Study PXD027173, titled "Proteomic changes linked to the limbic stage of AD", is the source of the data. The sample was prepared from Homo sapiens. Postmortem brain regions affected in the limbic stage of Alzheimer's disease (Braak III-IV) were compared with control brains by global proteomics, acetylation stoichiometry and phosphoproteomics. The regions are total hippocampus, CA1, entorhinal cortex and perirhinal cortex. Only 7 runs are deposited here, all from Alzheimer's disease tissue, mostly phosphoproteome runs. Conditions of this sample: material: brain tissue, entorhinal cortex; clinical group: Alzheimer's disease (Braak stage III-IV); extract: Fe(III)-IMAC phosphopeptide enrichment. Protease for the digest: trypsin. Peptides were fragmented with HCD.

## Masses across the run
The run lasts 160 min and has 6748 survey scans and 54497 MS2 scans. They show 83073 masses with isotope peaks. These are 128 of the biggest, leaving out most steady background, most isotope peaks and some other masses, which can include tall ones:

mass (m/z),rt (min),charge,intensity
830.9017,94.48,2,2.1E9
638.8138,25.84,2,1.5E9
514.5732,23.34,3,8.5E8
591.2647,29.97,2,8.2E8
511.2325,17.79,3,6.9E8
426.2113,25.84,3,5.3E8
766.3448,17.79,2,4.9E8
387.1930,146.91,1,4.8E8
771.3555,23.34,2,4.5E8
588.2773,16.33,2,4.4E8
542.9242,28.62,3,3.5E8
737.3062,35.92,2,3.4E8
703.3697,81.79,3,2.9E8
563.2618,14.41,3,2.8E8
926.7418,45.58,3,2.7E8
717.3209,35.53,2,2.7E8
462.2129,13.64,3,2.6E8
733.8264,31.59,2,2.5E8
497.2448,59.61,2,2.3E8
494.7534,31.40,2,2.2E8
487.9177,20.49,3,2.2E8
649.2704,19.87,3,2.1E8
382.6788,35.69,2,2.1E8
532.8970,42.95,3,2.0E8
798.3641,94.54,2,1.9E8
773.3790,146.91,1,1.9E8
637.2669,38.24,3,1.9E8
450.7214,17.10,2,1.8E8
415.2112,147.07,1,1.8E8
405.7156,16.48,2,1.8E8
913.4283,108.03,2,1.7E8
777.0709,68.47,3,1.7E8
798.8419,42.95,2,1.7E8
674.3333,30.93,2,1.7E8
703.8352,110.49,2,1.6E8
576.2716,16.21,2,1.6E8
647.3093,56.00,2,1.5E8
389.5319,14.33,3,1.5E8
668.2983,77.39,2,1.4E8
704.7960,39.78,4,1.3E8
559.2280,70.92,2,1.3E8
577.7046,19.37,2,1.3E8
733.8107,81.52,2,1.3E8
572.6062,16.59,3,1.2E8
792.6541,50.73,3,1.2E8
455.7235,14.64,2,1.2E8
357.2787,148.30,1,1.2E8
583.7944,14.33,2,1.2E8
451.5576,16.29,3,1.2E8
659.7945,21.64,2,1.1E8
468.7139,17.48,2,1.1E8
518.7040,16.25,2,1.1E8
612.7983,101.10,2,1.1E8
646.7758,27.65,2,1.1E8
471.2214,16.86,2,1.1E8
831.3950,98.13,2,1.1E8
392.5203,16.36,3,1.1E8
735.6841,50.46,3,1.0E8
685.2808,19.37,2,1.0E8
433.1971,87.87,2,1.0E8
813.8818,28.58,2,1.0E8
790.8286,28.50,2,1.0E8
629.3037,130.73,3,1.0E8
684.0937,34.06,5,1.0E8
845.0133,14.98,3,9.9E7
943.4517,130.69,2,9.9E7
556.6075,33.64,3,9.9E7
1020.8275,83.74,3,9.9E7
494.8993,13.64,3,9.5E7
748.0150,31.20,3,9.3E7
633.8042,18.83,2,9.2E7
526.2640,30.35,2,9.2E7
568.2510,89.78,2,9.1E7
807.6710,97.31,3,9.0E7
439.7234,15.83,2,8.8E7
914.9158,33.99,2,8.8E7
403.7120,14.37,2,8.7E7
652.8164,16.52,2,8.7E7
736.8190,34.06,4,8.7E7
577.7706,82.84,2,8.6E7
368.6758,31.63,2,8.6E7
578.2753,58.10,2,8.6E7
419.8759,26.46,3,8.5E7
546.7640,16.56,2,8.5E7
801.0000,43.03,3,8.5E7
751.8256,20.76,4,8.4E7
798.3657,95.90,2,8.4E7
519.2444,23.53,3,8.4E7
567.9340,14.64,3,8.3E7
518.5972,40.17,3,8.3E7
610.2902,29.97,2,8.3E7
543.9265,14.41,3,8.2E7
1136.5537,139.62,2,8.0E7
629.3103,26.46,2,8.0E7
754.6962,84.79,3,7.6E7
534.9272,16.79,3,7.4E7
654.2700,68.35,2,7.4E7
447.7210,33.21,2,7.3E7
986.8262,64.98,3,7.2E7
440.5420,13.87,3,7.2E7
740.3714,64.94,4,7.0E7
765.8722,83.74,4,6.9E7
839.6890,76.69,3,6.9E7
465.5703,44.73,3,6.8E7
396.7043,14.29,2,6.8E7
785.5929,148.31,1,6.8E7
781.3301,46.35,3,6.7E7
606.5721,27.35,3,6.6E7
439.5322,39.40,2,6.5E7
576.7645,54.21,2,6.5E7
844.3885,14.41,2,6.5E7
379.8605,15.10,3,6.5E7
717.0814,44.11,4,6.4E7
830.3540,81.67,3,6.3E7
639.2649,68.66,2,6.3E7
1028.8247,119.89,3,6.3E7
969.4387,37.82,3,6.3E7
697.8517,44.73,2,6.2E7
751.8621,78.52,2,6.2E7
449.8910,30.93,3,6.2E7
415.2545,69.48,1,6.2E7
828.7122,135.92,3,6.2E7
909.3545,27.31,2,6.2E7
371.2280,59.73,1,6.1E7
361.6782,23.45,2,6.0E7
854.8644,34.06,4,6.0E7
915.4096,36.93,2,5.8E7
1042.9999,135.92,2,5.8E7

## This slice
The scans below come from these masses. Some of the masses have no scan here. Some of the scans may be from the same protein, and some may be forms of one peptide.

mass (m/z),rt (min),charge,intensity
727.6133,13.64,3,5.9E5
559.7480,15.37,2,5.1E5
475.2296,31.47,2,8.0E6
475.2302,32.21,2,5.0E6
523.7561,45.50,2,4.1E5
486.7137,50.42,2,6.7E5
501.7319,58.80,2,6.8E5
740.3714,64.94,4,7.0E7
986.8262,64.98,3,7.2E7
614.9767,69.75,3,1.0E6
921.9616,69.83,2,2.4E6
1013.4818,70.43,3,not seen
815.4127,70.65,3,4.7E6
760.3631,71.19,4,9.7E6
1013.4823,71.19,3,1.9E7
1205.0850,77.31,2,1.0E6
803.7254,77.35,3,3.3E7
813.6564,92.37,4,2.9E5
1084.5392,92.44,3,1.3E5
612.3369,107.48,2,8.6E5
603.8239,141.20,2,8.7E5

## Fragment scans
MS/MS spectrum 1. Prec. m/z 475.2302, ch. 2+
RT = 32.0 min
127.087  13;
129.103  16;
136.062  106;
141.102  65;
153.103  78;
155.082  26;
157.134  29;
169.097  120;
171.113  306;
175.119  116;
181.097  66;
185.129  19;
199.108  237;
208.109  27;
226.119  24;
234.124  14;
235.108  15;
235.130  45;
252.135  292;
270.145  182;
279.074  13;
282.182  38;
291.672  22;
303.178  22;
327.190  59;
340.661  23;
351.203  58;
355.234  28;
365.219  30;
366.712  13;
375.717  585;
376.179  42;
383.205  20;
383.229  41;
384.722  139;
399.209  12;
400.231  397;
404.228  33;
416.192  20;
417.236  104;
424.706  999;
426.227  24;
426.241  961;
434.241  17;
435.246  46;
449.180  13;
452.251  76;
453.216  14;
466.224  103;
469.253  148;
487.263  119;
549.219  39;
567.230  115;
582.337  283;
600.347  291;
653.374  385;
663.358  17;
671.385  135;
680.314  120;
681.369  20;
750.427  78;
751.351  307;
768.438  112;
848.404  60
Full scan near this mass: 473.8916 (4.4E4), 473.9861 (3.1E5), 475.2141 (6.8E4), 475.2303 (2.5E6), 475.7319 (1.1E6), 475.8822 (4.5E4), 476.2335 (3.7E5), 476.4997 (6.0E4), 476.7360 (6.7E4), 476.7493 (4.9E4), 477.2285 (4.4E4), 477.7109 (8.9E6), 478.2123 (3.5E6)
Best candidate: TPALS(+79.97)PQR (99%)
Protein: Synapsin-2 (SYN2, Q92777)
Peak labels: 141.10 -> int(PA-CO); 157.13 -> int(AL-CO); 169.10 -> int(PA); 171.11 -> a2; 175.12 -> y1; 181.10 -> b2-H2O; 185.13 -> int(AL); 199.11 -> b2; 226.12 -> int(PQ); 235.13 -> y4-H3PO4^2; 252.14 -> b3-H2O; 270.15 -> b3; 282.18 -> int(PAL); 291.67 -> y5-H3PO4^2; 303.18 -> y2; 327.19 -> y6-H3PO4^2; 340.66 -> y5^2; 355.23 -> a4; 365.22 -> b4-H2O; 375.72 -> y7-H3PO4^2; 376.18 -> y6^2; 383.21 -> y3-NH3; 383.23 -> b4; 400.23 -> y3; 416.19 -> y7-NH3^2; 424.71 -> y7^2; 426.24 -> prec-H3PO4^2; 449.18 -> int(PALS(+79.97)); 452.25 -> b5-H3PO4; 466.22 -> prec-H2O^2; 469.25 -> y4-H3PO4; 549.22 -> y4-H2O; 567.23 -> y4; 582.34 -> y5-H3PO4; 653.37 -> y6-H3PO4; 680.31 -> y5; 750.43 -> y7-H3PO4; 751.35 -> y6; 848.40 -> y7

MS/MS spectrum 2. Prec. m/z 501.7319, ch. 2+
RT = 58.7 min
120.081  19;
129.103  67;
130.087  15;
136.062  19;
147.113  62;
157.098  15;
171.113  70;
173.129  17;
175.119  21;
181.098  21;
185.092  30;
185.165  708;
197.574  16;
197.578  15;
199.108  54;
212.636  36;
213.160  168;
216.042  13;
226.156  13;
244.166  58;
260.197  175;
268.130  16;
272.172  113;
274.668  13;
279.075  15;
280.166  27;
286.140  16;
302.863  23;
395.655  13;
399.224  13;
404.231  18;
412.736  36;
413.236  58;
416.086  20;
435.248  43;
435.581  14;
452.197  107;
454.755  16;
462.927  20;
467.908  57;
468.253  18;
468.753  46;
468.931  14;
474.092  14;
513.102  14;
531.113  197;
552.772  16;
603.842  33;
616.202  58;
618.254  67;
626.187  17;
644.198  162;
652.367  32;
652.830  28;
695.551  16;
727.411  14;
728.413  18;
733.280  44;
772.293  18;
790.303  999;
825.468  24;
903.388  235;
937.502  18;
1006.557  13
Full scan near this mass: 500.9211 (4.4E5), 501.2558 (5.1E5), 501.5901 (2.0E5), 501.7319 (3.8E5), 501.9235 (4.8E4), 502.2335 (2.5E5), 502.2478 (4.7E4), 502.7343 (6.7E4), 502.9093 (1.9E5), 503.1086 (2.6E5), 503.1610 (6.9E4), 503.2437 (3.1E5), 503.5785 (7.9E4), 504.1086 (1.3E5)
Best candidate: VLGDY(+79.97)DIK (99%)
Protein: Synapsin-2 (SYN2, Q92777)
Peak labels: 129.10 -> y1-H2O; 130.09 -> y1-NH3; 147.11 -> y1; 171.11 -> int(LG); 185.17 -> a2; 213.16 -> b2; 216.04 -> imm. Y(ph); 260.20 -> y2; 286.14 -> int(LGD); 395.66 -> y6^2; 416.09 -> int(GDY(+79.97)); 452.20 -> y7^2; 474.09 -> int(DY(+79.97)D); 531.11 -> int(GDY(+79.97)D); 618.25 -> y4; 733.28 -> y5; 772.29 -> y6-H2O; 790.30 -> y6; 903.39 -> y7

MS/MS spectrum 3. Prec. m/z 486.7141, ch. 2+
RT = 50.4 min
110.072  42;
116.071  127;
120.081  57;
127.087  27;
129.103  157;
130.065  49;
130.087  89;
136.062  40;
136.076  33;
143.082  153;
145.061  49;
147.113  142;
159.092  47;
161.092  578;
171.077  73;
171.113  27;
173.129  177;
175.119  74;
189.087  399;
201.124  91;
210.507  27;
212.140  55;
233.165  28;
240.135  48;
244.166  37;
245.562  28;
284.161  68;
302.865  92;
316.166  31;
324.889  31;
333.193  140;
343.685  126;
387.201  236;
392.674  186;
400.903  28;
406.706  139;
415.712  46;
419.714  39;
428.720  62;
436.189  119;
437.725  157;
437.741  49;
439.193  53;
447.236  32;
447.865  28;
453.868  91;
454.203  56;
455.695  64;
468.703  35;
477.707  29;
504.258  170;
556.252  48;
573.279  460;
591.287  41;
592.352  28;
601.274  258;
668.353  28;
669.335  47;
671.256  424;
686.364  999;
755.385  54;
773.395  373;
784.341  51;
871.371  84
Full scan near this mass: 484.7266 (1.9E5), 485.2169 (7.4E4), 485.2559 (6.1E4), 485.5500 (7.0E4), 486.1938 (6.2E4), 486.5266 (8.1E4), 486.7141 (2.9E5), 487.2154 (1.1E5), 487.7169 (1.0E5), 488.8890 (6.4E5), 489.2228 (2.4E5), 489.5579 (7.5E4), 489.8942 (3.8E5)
Best candidate: TSIS(+79.97)GNWK (99%)
Protein: Synapsin-2 (SYN2, Q92777) (or a close relative)
Peak labels: 129.10 -> y1-H2O; 130.09 -> y1-NH3; 147.11 -> y1; 159.09 -> imm. W; 161.09 -> a2; 171.08 -> b2-H2O; 173.13 -> int(SI-CO); 189.09 -> b2; 201.12 -> int(SI); 284.16 -> b3-H2O; 316.17 -> y2-NH3; 333.19 -> y2; 343.69 -> y6-H3PO4^2; 387.20 -> y7-H3PO4^2; 392.67 -> y6^2; 436.19 -> y7^2; 437.73 -> prec-H3PO4^2; 447.24 -> y3; 477.71 -> prec-H2O^2; 504.26 -> y4; 573.28 -> y5-H3PO4; 671.26 -> y5; 686.36 -> y6-H3PO4; 773.40 -> y7-H3PO4; 784.34 -> y6; 871.37 -> y7

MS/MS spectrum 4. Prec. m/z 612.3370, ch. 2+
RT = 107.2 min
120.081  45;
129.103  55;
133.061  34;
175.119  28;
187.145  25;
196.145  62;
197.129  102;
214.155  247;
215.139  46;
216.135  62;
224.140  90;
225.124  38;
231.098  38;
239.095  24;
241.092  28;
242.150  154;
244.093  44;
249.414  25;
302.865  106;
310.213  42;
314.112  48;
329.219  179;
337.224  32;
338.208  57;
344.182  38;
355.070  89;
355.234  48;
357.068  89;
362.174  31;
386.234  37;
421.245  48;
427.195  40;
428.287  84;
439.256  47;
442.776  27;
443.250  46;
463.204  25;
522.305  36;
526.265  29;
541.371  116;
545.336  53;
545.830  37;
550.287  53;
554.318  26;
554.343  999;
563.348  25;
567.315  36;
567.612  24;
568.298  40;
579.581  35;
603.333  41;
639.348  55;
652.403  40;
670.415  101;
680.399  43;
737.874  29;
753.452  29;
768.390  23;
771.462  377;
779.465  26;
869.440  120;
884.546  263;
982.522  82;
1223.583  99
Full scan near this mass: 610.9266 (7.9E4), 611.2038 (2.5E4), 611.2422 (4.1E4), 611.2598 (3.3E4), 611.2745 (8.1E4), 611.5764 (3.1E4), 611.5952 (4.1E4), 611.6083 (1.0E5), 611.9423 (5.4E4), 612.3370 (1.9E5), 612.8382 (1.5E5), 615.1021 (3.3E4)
Best candidate: QLITELVIS(+79.97)K (99%)
Protein: Synapsin-2 (SYN2, Q92777)
Peak labels: 129.10 -> y1-H2O; 187.15 -> int(IT-CO); 197.13 -> int(IT-H2O); 214.16 -> a2; 215.14 -> int(IT); 216.14 -> y2-H3PO4; 224.14 -> b2-H2O; 225.12 -> b2-NH3; 231.10 -> int(TE); 242.15 -> b2; 314.11 -> y2; 329.22 -> y3-H3PO4; 337.22 -> b3-H2O; 338.21 -> b3-NH3; 344.18 -> int(ITE); 355.23 -> b3; 386.23 -> y7-H3PO4^2; 427.20 -> y3; 428.29 -> y4-H3PO4; 439.26 -> b4-NH3; 442.78 -> y8-H3PO4^2; 443.25 -> int(TELV); 526.27 -> y4; 541.37 -> y5-H3PO4; 563.35 -> prec-H3PO4^2; 567.32 -> b5-H2O; 568.30 -> b5-NH3; 603.33 -> prec-H2O^2; 639.35 -> y5; 670.42 -> y6-H3PO4; 680.40 -> b6-H2O; 768.39 -> y6; 771.46 -> y7-H3PO4; 779.47 -> b7-H2O; 869.44 -> y7; 884.55 -> y8-H3PO4; 982.52 -> y8

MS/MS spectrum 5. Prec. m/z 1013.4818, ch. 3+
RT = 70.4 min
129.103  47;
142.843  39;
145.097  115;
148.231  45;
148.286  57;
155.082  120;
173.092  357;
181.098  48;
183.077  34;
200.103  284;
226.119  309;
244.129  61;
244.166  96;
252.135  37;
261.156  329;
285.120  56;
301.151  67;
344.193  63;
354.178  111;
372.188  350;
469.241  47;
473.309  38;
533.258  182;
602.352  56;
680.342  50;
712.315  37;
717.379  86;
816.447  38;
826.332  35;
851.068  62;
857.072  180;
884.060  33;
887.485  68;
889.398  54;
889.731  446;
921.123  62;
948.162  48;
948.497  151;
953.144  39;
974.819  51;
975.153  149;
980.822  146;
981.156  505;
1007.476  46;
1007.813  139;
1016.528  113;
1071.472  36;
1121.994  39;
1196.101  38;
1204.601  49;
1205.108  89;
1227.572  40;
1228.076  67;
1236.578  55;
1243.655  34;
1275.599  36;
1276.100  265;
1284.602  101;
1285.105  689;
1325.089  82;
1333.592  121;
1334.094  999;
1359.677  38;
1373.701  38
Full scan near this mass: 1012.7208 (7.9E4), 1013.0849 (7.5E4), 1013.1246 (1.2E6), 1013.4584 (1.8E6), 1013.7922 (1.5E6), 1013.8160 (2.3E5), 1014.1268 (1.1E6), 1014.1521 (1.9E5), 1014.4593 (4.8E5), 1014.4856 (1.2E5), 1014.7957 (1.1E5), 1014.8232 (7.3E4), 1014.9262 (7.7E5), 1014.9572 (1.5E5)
Best candidate: T(+79.97)PALS(+79.97)PQRPLTTQQPQSGTLKDPDSSK (50%)
Protein: Synapsin-2 (SYN2, Q92777), if the peptide is right
Peak labels: 129.10 -> y1-H2O; 181.10 -> b2-H3PO4; 252.14 -> b3-H3PO4; 533.26 -> y5; 680.34 -> y13^2; 953.14 -> y26^3; 980.82 -> prec-H3PO4^3; 1007.48 -> prec-H2O^3; 1007.81 -> prec-NH3^3; 1204.60 -> b22-H3PO4^2; 1205.11 -> b22-H3PO4^2 iso1; 1359.68 -> y13

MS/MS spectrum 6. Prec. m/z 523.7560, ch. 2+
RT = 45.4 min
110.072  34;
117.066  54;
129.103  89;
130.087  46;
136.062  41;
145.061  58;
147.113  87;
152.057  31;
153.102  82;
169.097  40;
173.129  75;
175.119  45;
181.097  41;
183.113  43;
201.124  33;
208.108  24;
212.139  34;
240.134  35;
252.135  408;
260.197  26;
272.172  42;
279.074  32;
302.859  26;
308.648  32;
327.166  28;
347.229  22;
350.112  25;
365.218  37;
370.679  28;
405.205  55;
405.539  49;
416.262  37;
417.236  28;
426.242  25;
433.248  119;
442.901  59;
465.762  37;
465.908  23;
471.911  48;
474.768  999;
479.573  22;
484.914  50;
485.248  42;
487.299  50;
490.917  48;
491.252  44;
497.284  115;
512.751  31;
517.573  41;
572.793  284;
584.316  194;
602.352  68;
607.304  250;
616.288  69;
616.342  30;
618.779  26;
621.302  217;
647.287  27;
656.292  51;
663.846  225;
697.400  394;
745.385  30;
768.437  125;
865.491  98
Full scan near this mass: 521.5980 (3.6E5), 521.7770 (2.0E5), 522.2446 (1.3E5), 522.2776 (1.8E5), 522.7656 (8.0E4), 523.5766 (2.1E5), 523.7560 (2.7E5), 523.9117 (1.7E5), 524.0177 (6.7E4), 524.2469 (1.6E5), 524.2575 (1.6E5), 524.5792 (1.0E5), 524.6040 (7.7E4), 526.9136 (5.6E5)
Best candidate: T(+79.97)PALSPQRP (99%)
Protein: Synapsin-2 (SYN2, Q92777)
Peak labels: 169.10 -> int(PA); 173.13 -> int(LS-CO); 181.10 -> b2-H3PO4; 183.11 -> int(LS-H2O); 201.12 -> int(LS); 252.14 -> b3-H3PO4; 272.17 -> y2; 279.07 -> b2; 350.11 -> b3; 365.22 -> b4-H3PO4; 417.24 -> b8-H3PO4^2; 433.25 -> y8^2; 474.77 -> prec-H3PO4^2; 497.28 -> y4; 584.32 -> y5; 647.29 -> b6; 697.40 -> y6; 768.44 -> y7; 865.49 -> y8

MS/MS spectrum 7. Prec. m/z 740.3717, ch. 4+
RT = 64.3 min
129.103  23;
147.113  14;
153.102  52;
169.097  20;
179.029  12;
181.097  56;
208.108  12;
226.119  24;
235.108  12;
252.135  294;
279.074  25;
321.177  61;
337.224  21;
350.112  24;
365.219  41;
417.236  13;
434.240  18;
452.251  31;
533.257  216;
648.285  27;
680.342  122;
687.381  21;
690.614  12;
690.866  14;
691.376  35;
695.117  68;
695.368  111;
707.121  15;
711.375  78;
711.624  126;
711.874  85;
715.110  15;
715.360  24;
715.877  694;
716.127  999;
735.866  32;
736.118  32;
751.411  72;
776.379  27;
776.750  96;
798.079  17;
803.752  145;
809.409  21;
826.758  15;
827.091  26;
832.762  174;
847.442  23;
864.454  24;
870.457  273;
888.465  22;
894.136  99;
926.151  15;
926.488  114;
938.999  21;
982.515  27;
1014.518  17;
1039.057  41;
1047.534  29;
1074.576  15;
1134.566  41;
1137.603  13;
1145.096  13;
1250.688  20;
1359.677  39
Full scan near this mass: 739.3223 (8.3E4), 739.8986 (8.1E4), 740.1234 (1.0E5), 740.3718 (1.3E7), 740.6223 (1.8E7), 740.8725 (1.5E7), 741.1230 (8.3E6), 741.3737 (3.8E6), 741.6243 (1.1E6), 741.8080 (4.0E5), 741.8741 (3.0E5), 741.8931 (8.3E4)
Best candidate: T(+79.97)PALSPQRPLTTQQPQSGTLKDPDSSK (99%)
Protein: Synapsin-2 (SYN2, Q92777)
Peak labels: 129.10 -> y1-H2O; 147.11 -> y1; 169.10 -> int(PA); 181.10 -> b2-H3PO4; 226.12 -> int(PQ); 252.14 -> b3-H3PO4; 279.07 -> b2; 321.18 -> y3; 350.11 -> b3; 365.22 -> b4-H3PO4; 417.24 -> b8-H3PO4^2; 452.25 -> b5-H3PO4; 533.26 -> y5; 648.29 -> y6; 680.34 -> y13^2; 687.38 -> b13-H3PO4^2; 695.12 -> y26^4; 695.37 -> y26^4 iso1; 715.88 -> prec-H3PO4^4; 716.13 -> prec-H3PO4^4 iso1; 735.87 -> prec-H2O^4; 736.12 -> prec-NH3^4; 751.41 -> b14-H3PO4^2; 776.38 -> y7; 803.75 -> y22^3; 809.41 -> b22^3; 832.76 -> y23^3; 870.46 -> y24^3; 894.14 -> y25^3; 926.49 -> y26^3; 1014.52 -> y19^2; 1047.53 -> y10; 1134.57 -> y11; 1359.68 -> y13

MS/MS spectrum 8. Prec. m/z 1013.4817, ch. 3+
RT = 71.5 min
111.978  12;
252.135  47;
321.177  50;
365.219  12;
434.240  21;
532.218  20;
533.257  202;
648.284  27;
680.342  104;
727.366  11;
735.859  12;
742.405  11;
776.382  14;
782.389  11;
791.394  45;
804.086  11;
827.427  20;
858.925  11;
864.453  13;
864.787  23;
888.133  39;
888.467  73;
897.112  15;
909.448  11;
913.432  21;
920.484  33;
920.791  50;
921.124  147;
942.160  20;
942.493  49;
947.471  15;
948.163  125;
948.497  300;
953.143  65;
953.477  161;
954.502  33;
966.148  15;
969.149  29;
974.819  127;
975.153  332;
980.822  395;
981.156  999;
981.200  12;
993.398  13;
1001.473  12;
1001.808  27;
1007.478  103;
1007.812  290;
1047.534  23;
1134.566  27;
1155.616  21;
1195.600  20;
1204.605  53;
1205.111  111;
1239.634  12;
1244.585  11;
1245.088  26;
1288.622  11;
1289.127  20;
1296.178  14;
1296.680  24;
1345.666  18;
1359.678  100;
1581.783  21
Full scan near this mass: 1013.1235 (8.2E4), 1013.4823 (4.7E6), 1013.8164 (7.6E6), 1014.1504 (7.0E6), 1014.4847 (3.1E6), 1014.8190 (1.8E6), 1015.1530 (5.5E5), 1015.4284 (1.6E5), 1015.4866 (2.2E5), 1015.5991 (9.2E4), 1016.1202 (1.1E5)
Against scan 7, this peptide measures about 79.97 Da heavier. Recurring here: that scan's y3, y5, y6, y7, y10, y11, y13 and y13^2. Moved by the same mass, divided by the ion's charge: scan 7's y24^3 to 897.11, y25^3 to 920.79, y26^3 to 953.14.
Best candidate: T(+79.97)PALS(+79.97)PQRPLTTQQPQSGTLKDPDSSK (99%)
Protein: Synapsin-2 (SYN2, Q92777)
Peak labels: 252.14 -> b3-H3PO4; 321.18 -> y3; 365.22 -> b4-H3PO4; 532.22 -> b5-H3PO4; 533.26 -> y5; 648.28 -> y6; 680.34 -> y13^2; 727.37 -> b13-H3PO4^2; 735.86 -> y14-NH3^2; 776.38 -> y7; 791.39 -> b14-H3PO4^2; 858.93 -> y16^2; 897.11 -> y24^3; 909.45 -> y17^2; 913.43 -> b8-H3PO4; 920.79 -> y25^3; 921.12 -> y25^3 iso1; 947.47 -> b17-H3PO4^2; 953.14 -> y26^3; 953.48 -> y26^3 iso1; 980.82 -> prec-H3PO4^3; 981.16 -> prec-H3PO4^3 iso1; 993.40 -> b8-H2O; 1007.48 -> prec-H2O^3; 1007.81 -> prec-NH3^3; 1047.53 -> y10; 1134.57 -> y11; 1204.61 -> b22-H3PO4^2; 1205.11 -> b22-H3PO4^2 iso1; 1239.63 -> y23-H3PO4^2; 1244.59 -> b22-H2O^2; 1245.09 -> b22-NH3^2; 1288.62 -> y23^2; 1289.13 -> y23^2 iso1; 1296.18 -> y24-H3PO4^2; 1296.68 -> y24-H3PO4^2 iso1; 1359.68 -> y13; 1581.78 -> b14-H3PO4

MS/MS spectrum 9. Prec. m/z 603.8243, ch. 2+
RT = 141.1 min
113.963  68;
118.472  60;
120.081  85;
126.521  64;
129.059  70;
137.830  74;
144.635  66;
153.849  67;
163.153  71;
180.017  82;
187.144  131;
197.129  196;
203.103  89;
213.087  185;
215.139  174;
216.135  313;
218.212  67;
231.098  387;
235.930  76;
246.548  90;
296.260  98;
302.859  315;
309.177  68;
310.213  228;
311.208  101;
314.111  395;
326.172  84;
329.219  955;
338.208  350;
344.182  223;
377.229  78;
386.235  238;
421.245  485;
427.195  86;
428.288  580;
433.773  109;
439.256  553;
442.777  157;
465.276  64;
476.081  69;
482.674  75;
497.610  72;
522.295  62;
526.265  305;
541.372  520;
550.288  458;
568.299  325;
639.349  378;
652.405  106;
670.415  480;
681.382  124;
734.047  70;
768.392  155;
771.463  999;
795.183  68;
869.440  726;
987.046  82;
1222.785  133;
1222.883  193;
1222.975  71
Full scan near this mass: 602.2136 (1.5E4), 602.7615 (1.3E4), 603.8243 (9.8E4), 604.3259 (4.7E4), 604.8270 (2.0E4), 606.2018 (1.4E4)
Relative to scan 4, the neutral mass is about 17.03 Da lighter. The peaks in common include scan 4's y2, y3, y4, y5, y6 and y7. Moved by the same mass: scan 4's b3 to 338.21.
Best candidate: (-17.03)-QLITELVIS(+79.97)K (99%)
Protein: Synapsin-2 (SYN2, Q92777)
Peak labels: 187.14 -> int(IT-CO); 197.13 -> a2; 203.10 -> int(TE-CO); 213.09 -> int(TE-H2O); 215.14 -> int(IT); 216.14 -> y2-H3PO4; 231.10 -> int(TE); 310.21 -> a3; 314.11 -> y2; 326.17 -> int(ITE-H2O); 329.22 -> y3-H3PO4; 338.21 -> b3; 344.18 -> int(ITE); 386.24 -> y7-H3PO4^2; 421.25 -> b4-H2O; 427.20 -> y3; 428.29 -> y4-H3PO4; 439.26 -> b4; 442.78 -> y8-H3PO4^2; 526.27 -> y4; 541.37 -> y5-H3PO4; 550.29 -> b5-H2O; 568.30 -> b5; 639.35 -> y5; 670.42 -> y6-H3PO4; 681.38 -> b6; 768.39 -> y6; 771.46 -> y7-H3PO4; 869.44 -> y7

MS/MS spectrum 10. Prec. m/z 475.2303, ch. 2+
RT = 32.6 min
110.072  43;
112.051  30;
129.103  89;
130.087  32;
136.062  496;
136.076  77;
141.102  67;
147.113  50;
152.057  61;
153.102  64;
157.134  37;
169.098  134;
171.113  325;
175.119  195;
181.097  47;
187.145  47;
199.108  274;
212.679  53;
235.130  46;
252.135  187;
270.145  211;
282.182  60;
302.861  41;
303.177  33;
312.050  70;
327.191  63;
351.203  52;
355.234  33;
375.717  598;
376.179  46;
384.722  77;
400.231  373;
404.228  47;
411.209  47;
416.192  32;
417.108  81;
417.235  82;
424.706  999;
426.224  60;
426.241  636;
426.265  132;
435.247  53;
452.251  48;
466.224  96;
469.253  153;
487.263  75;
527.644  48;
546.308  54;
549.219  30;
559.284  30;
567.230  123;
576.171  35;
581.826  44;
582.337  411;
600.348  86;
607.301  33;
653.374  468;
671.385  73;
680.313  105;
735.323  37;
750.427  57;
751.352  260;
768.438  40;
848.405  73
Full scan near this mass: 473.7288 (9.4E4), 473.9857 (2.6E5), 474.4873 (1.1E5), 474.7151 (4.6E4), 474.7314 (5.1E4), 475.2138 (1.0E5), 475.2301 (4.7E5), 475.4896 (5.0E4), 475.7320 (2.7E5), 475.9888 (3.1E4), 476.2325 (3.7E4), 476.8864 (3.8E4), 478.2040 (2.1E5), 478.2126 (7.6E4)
The same precursor as scan 1. Shared peaks include scan 1's y2, y3, y4, y5, y6, y6^2, y7 and y7^2.
Best candidate: TPALS(+79.97)PQR (99%)
Protein: Synapsin-2 (SYN2, Q92777)
Peak labels: 141.10 -> int(PA-CO); 169.10 -> int(PA); 171.11 -> a2; 175.12 -> y1; 181.10 -> b2-H2O; 199.11 -> b2; 235.13 -> y4-H3PO4^2; 252.14 -> b3-H2O; 270.15 -> b3; 282.18 -> int(PAL); 303.18 -> y2; 327.19 -> y6-H3PO4^2; 375.72 -> y7-H3PO4^2; 376.18 -> y6^2; 400.23 -> y3; 416.19 -> y7-NH3^2; 424.71 -> y7^2; 426.24 -> prec-H3PO4^2; 452.25 -> b5-H3PO4; 466.22 -> prec-H2O^2; 469.25 -> y4-H3PO4; 549.22 -> y4-H2O; 567.23 -> y4; 582.34 -> y5-H3PO4; 653.37 -> y6-H3PO4; 680.31 -> y5; 750.43 -> y7-H3PO4; 751.35 -> y6; 848.41 -> y7

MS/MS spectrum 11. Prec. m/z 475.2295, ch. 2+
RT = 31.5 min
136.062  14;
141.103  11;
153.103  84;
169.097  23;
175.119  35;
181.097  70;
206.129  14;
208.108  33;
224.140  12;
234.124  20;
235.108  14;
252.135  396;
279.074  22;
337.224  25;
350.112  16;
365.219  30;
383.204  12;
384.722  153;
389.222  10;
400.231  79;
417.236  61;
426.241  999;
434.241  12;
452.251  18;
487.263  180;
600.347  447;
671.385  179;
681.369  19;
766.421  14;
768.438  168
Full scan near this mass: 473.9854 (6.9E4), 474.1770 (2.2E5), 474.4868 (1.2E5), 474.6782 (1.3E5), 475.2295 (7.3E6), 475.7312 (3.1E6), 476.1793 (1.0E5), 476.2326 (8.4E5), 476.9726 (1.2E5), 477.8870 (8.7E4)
Relative to scan 6, the neutral mass is about 97.05 Da lighter. Recurring here: scan 6's b2 and b3. Shifted by that mass: scan 6's y2 to 175.12 (y1 here), y4 to 400.23 (y3 here), y5 to 487.26 (y4 here), y6 to 600.35 (y5 here), y7 to 671.39 (y6 here).
Best candidate: T(+79.97)PALSPQR (99%)
Protein: Synapsin-2 (SYN2, Q92777)
Peak labels: 141.10 -> int(PA-CO); 169.10 -> int(PA); 175.12 -> y1; 181.10 -> b2-H3PO4; 252.14 -> b3-H3PO4; 279.07 -> b2; 350.11 -> b3; 365.22 -> b4-H3PO4; 383.20 -> y3-NH3; 384.72 -> y7^2; 400.23 -> y3; 426.24 -> prec-H3PO4^2; 452.25 -> b5-H3PO4; 487.26 -> y4; 600.35 -> y5; 671.39 -> y6; 768.44 -> y7

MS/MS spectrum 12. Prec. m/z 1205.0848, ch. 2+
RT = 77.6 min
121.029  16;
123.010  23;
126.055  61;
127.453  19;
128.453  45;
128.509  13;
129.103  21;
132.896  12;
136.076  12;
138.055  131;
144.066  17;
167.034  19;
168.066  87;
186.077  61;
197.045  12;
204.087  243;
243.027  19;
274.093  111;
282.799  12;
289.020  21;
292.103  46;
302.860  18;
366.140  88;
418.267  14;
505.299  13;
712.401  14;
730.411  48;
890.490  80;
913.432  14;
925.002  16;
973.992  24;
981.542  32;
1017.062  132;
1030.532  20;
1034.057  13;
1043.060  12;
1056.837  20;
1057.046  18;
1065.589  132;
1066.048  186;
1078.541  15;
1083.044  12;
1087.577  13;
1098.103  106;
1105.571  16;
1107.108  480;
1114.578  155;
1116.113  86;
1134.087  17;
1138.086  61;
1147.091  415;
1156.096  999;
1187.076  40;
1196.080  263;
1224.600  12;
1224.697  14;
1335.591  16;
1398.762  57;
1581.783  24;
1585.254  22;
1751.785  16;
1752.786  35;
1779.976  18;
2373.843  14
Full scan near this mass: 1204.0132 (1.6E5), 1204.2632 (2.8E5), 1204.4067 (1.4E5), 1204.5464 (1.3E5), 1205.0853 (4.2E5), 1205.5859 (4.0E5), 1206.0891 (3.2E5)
Relative to scan 8, this peptide measures about 629.27 Da lighter. Moved by the same mass, divided by the ion's charge: that scan's y10 to 418.27 (y4 here), y11 to 505.30 (y5 here), y13 to 730.41 (y7 here), y23^2 to 973.99 (y17^2 here).
Best candidate: T(+79.97)PALS(+79.97)PQRPLTTQQPQSGTLK (99%)
Protein: Synapsin-2 (SYN2, Q92777)
Peak labels: 129.10 -> y1-H2O; 418.27 -> y4; 505.30 -> y5; 712.40 -> y7-H2O; 730.41 -> y7; 890.49 -> y16^2; 913.43 -> b8-H3PO4; 925.00 -> y17-H3PO4^2; 973.99 -> y17^2; 981.54 -> y18-H3PO4^2; 1017.06 -> y19-H3PO4^2; 1030.53 -> y18^2; 1057.05 -> y19-H2O^2; 1065.59 -> y20-H3PO4^2; 1066.05 -> y19^2; 1083.04 -> b20-H3PO4^2; 1087.58 -> y10; 1105.57 -> y20-H2O^2; 1114.58 -> y20^2; 1156.10 -> prec-H3PO4^2; 1196.08 -> prec-H2O^2; 1398.76 -> y13; 1581.78 -> b14-H3PO4; 1779.98 -> y16

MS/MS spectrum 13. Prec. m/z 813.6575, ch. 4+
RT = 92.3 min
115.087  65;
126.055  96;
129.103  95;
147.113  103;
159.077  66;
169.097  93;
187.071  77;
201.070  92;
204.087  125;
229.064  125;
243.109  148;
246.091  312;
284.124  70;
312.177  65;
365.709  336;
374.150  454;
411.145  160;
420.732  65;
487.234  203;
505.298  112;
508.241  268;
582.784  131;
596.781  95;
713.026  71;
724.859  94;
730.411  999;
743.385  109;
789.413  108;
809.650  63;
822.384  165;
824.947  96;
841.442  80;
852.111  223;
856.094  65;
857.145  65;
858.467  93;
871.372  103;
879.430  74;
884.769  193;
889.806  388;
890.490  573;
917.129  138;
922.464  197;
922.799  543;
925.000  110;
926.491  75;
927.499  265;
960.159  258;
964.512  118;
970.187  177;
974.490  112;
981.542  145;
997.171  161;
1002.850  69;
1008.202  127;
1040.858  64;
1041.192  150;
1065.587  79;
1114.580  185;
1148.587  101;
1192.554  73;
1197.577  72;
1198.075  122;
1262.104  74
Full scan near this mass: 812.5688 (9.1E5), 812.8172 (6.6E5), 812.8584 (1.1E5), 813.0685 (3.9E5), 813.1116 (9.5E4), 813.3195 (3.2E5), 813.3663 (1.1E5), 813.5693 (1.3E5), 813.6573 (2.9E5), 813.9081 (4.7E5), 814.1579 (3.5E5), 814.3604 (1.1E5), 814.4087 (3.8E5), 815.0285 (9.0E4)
Best candidate: MNQLLSRT(+79.97)PALS(+79.97)PQRPLTTQQPQSGTLK (50%) / MNQLLS(+79.97)RTPALS(+79.97)PQRPLTTQQPQSGTLK (40%)
Protein: Synapsin-2 (SYN2, Q92777)
Peak labels, assuming the first: 129.10 -> y1-H2O; 147.11 -> y1; 159.08 -> int(GT); 169.10 -> int(PA); 229.06 -> b2-NH3; 243.11 -> int(NQ); 246.09 -> b2; 365.71 -> y7^2; 374.15 -> b3; 420.73 -> y8-H2O^2; 487.23 -> b4; 505.30 -> y5; 596.78 -> b10^2; 730.41 -> y7; 743.39 -> y20^3; 841.44 -> y8-NH3; 858.47 -> y8; 884.77 -> y23^3; 890.49 -> y16^2; 922.46 -> y24^3; 922.80 -> y24^3 iso1; 925.00 -> y17-H3PO4^2; 926.49 -> b8-H3PO4; 960.16 -> y25^3; 981.54 -> y18-H3PO4^2; 1002.85 -> y26^3; 1040.86 -> y27^3; 1041.19 -> y27^3 iso1; 1065.59 -> y20-H3PO4^2; 1114.58 -> y20^2; 1148.59 -> b20-H3PO4^2; 1192.55 -> b10; 1197.58 -> b20^2; 1198.08 -> b20^2 iso1

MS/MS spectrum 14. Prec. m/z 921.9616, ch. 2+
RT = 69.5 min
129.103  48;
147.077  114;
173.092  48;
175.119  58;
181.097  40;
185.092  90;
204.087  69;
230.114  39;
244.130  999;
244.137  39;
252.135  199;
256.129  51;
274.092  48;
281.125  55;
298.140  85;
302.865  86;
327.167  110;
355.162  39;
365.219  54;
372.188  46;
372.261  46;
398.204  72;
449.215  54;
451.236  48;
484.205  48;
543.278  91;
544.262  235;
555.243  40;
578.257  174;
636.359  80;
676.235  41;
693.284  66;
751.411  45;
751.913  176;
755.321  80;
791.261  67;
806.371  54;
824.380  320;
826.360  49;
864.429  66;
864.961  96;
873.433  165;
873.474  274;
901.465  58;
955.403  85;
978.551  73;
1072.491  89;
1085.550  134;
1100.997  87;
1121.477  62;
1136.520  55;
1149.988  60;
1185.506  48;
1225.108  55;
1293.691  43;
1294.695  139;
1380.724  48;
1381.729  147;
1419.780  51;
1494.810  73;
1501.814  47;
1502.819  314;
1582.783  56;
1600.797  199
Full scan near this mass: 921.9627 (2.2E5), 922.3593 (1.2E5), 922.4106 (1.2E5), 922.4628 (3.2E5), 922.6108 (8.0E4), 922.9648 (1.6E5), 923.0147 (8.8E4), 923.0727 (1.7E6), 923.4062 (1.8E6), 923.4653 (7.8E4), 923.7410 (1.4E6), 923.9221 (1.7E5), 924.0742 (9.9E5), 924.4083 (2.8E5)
Best candidate: T(+79.97)PALSPQRPLTTQQPQ (90%)
Protein: Synapsin-2 (SYN2, Q92777)
Peak labels: 147.08 -> y1; 181.10 -> b2-H3PO4; 244.13 -> y2; 252.14 -> b3-H3PO4; 355.16 -> y3-NH3; 365.22 -> b4-H3PO4; 372.19 -> y3; 751.41 -> b14-H3PO4^2; 1293.69 -> y11; 1380.72 -> y12; 1501.81 -> b14-H3PO4

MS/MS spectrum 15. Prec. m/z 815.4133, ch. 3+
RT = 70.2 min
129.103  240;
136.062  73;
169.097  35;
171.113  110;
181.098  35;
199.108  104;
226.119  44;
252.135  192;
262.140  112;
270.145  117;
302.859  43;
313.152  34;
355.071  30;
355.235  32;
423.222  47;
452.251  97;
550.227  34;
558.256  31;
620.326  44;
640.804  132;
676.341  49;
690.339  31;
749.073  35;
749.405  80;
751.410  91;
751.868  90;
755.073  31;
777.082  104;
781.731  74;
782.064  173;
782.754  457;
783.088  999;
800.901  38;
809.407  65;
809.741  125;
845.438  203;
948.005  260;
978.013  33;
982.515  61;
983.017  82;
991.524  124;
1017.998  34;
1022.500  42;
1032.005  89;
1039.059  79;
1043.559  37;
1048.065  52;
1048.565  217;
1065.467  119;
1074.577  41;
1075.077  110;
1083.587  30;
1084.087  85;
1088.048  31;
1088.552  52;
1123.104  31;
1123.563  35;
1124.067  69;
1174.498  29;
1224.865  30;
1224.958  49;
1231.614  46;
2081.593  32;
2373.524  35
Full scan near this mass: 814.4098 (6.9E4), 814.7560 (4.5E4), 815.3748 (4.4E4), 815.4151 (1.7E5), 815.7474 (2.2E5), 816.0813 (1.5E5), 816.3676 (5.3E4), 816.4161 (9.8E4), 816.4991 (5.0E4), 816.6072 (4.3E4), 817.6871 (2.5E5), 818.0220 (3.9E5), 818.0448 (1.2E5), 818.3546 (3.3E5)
Relative to scan 7, the neutral mass is about 514.24 Da lighter. Moved by the same mass, divided by the ion's charge: that scan's y7 to 262.14 (y2 here), y11 to 620.33 (y6 here), y13 to 845.44 (y8 here), y13^2 to 423.22 (y8^2 here).
Best candidate: TPALS(+79.97)PQRPLTTQQPQSGTLKD (90%)
Protein: Synapsin-2 (SYN2, Q92777)
Peak labels: 171.11 -> a2; 181.10 -> b2-H2O; 199.11 -> b2; 252.14 -> b3-H2O; 262.14 -> y2; 270.15 -> b3; 313.15 -> int(PQS); 423.22 -> y8^2; 452.25 -> b5-H3PO4; 550.23 -> b5; 620.33 -> y6; 751.41 -> b14-H3PO4^2; 781.73 -> y21^3; 782.06 -> y21^3 iso1; 782.75 -> prec-H3PO4^3; 783.09 -> prec-H3PO4^3 iso1; 809.41 -> prec-H2O^3; 809.74 -> prec-NH3^3; 845.44 -> y8; 948.01 -> y17^2; 982.52 -> y18-H3PO4^2; 983.02 -> y18-H3PO4^2 iso1; 1022.50 -> y18-H2O^2; 1039.06 -> y19-H3PO4^2; 1074.58 -> y20-H3PO4^2; 1088.05 -> y19^2; 1088.55 -> y19^2 iso1; 1123.10 -> y21-H3PO4^2; 1123.56 -> y20^2; 1124.07 -> y20^2 iso1

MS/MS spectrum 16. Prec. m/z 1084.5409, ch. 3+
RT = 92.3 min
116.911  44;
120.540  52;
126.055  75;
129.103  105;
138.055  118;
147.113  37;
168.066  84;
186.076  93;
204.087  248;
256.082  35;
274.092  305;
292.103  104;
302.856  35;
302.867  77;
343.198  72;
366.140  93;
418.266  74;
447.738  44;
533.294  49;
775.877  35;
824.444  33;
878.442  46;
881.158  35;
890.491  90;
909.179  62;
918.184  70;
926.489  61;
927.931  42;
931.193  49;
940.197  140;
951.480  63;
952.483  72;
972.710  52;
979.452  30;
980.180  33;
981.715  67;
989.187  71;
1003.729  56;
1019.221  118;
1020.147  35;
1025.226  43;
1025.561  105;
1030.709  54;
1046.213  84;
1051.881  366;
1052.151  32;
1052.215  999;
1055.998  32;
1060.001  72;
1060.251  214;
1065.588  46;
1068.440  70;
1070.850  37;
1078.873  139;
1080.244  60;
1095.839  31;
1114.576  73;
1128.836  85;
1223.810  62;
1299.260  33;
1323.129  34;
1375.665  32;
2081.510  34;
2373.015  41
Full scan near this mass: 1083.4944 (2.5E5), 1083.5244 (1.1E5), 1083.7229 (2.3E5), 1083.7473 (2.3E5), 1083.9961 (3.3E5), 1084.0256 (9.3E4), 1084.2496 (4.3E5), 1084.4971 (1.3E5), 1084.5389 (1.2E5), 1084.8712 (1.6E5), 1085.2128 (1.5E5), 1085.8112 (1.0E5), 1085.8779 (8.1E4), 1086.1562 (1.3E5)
Best candidate: MNQLLSRT(+79.97)PALS(+79.97)PQRPLTTQQPQSGTLK (40%) / MNQLLS(+79.97)RTPALS(+79.97)PQRPLTTQQPQSGTLK (20%)
Protein: Synapsin-2 (SYN2, Q92777), if the peptide is right
Peak labels, assuming the first: 129.10 -> y1-H2O; 147.11 -> y1; 418.27 -> y4; 878.44 -> b15-H3PO4^2; 890.49 -> y16^2; 926.49 -> b8-H3PO4; 1051.88 -> prec-H3PO4^3; 1052.22 -> prec-H3PO4^3 iso1; 1065.59 -> y20-H3PO4^2; 1078.87 -> prec-NH3^3; 1114.58 -> y20^2

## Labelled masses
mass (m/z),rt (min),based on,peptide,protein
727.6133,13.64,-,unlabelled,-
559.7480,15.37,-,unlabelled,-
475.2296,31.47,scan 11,T(+79.97)PALSPQR,SYN2
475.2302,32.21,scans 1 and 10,TPALS(+79.97)PQR,SYN2
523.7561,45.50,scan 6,T(+79.97)PALSPQRP,SYN2
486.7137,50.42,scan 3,TSIS(+79.97)GNWK,SYN2 (or a close relative)
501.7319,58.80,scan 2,VLGDY(+79.97)DIK,SYN2
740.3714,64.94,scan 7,T(+79.97)PALSPQRPLTTQQPQSGTLKDPDSSK,SYN2
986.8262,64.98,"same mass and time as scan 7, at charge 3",T(+79.97)PALSPQRPLTTQQPQSGTLKDPDSSK,SYN2
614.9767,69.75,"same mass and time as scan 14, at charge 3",T(+79.97)PALSPQRPLTTQQPQ,SYN2
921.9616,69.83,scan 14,T(+79.97)PALSPQRPLTTQQPQ,SYN2
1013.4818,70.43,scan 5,T(+79.97)PALS(+79.97)PQRPLTTQQPQSGTLKDPDSSK (uncertain),"SYN2, if the peptide is right"
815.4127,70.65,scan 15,TPALS(+79.97)PQRPLTTQQPQSGTLKD,SYN2
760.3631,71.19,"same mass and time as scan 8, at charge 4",T(+79.97)PALS(+79.97)PQRPLTTQQPQSGTLKDPDSSK,SYN2
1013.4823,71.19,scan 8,T(+79.97)PALS(+79.97)PQRPLTTQQPQSGTLKDPDSSK,SYN2
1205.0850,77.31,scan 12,T(+79.97)PALS(+79.97)PQRPLTTQQPQSGTLK,SYN2
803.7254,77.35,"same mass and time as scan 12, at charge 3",T(+79.97)PALS(+79.97)PQRPLTTQQPQSGTLK,SYN2
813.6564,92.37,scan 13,MNQLLSRT(+79.97)PALS(+79.97)PQRPLTTQQPQSGTLK (site uncertain),SYN2
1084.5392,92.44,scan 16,MNQLLSRT(+79.97)PALS(+79.97)PQRPLTTQQPQSGTLK (only a guess),"SYN2, if the peptide is right"
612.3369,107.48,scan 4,QLITELVIS(+79.97)K,SYN2
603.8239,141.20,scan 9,(-17.03)-QLITELVIS(+79.97)K,SYN2

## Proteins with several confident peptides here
- Scans 1, 2, 3, 4, 6, 7, 8, 9, 10, 11, 12, 13, 14 and 15: 10 peptides of Synapsin-2 (SYN2, Q92777). These scans cover residues 135-142, 329-336 and 404-447 of its 582 residues. 1 of the peptides could also come from a close relative. Scans 5 and 16 may belong here too.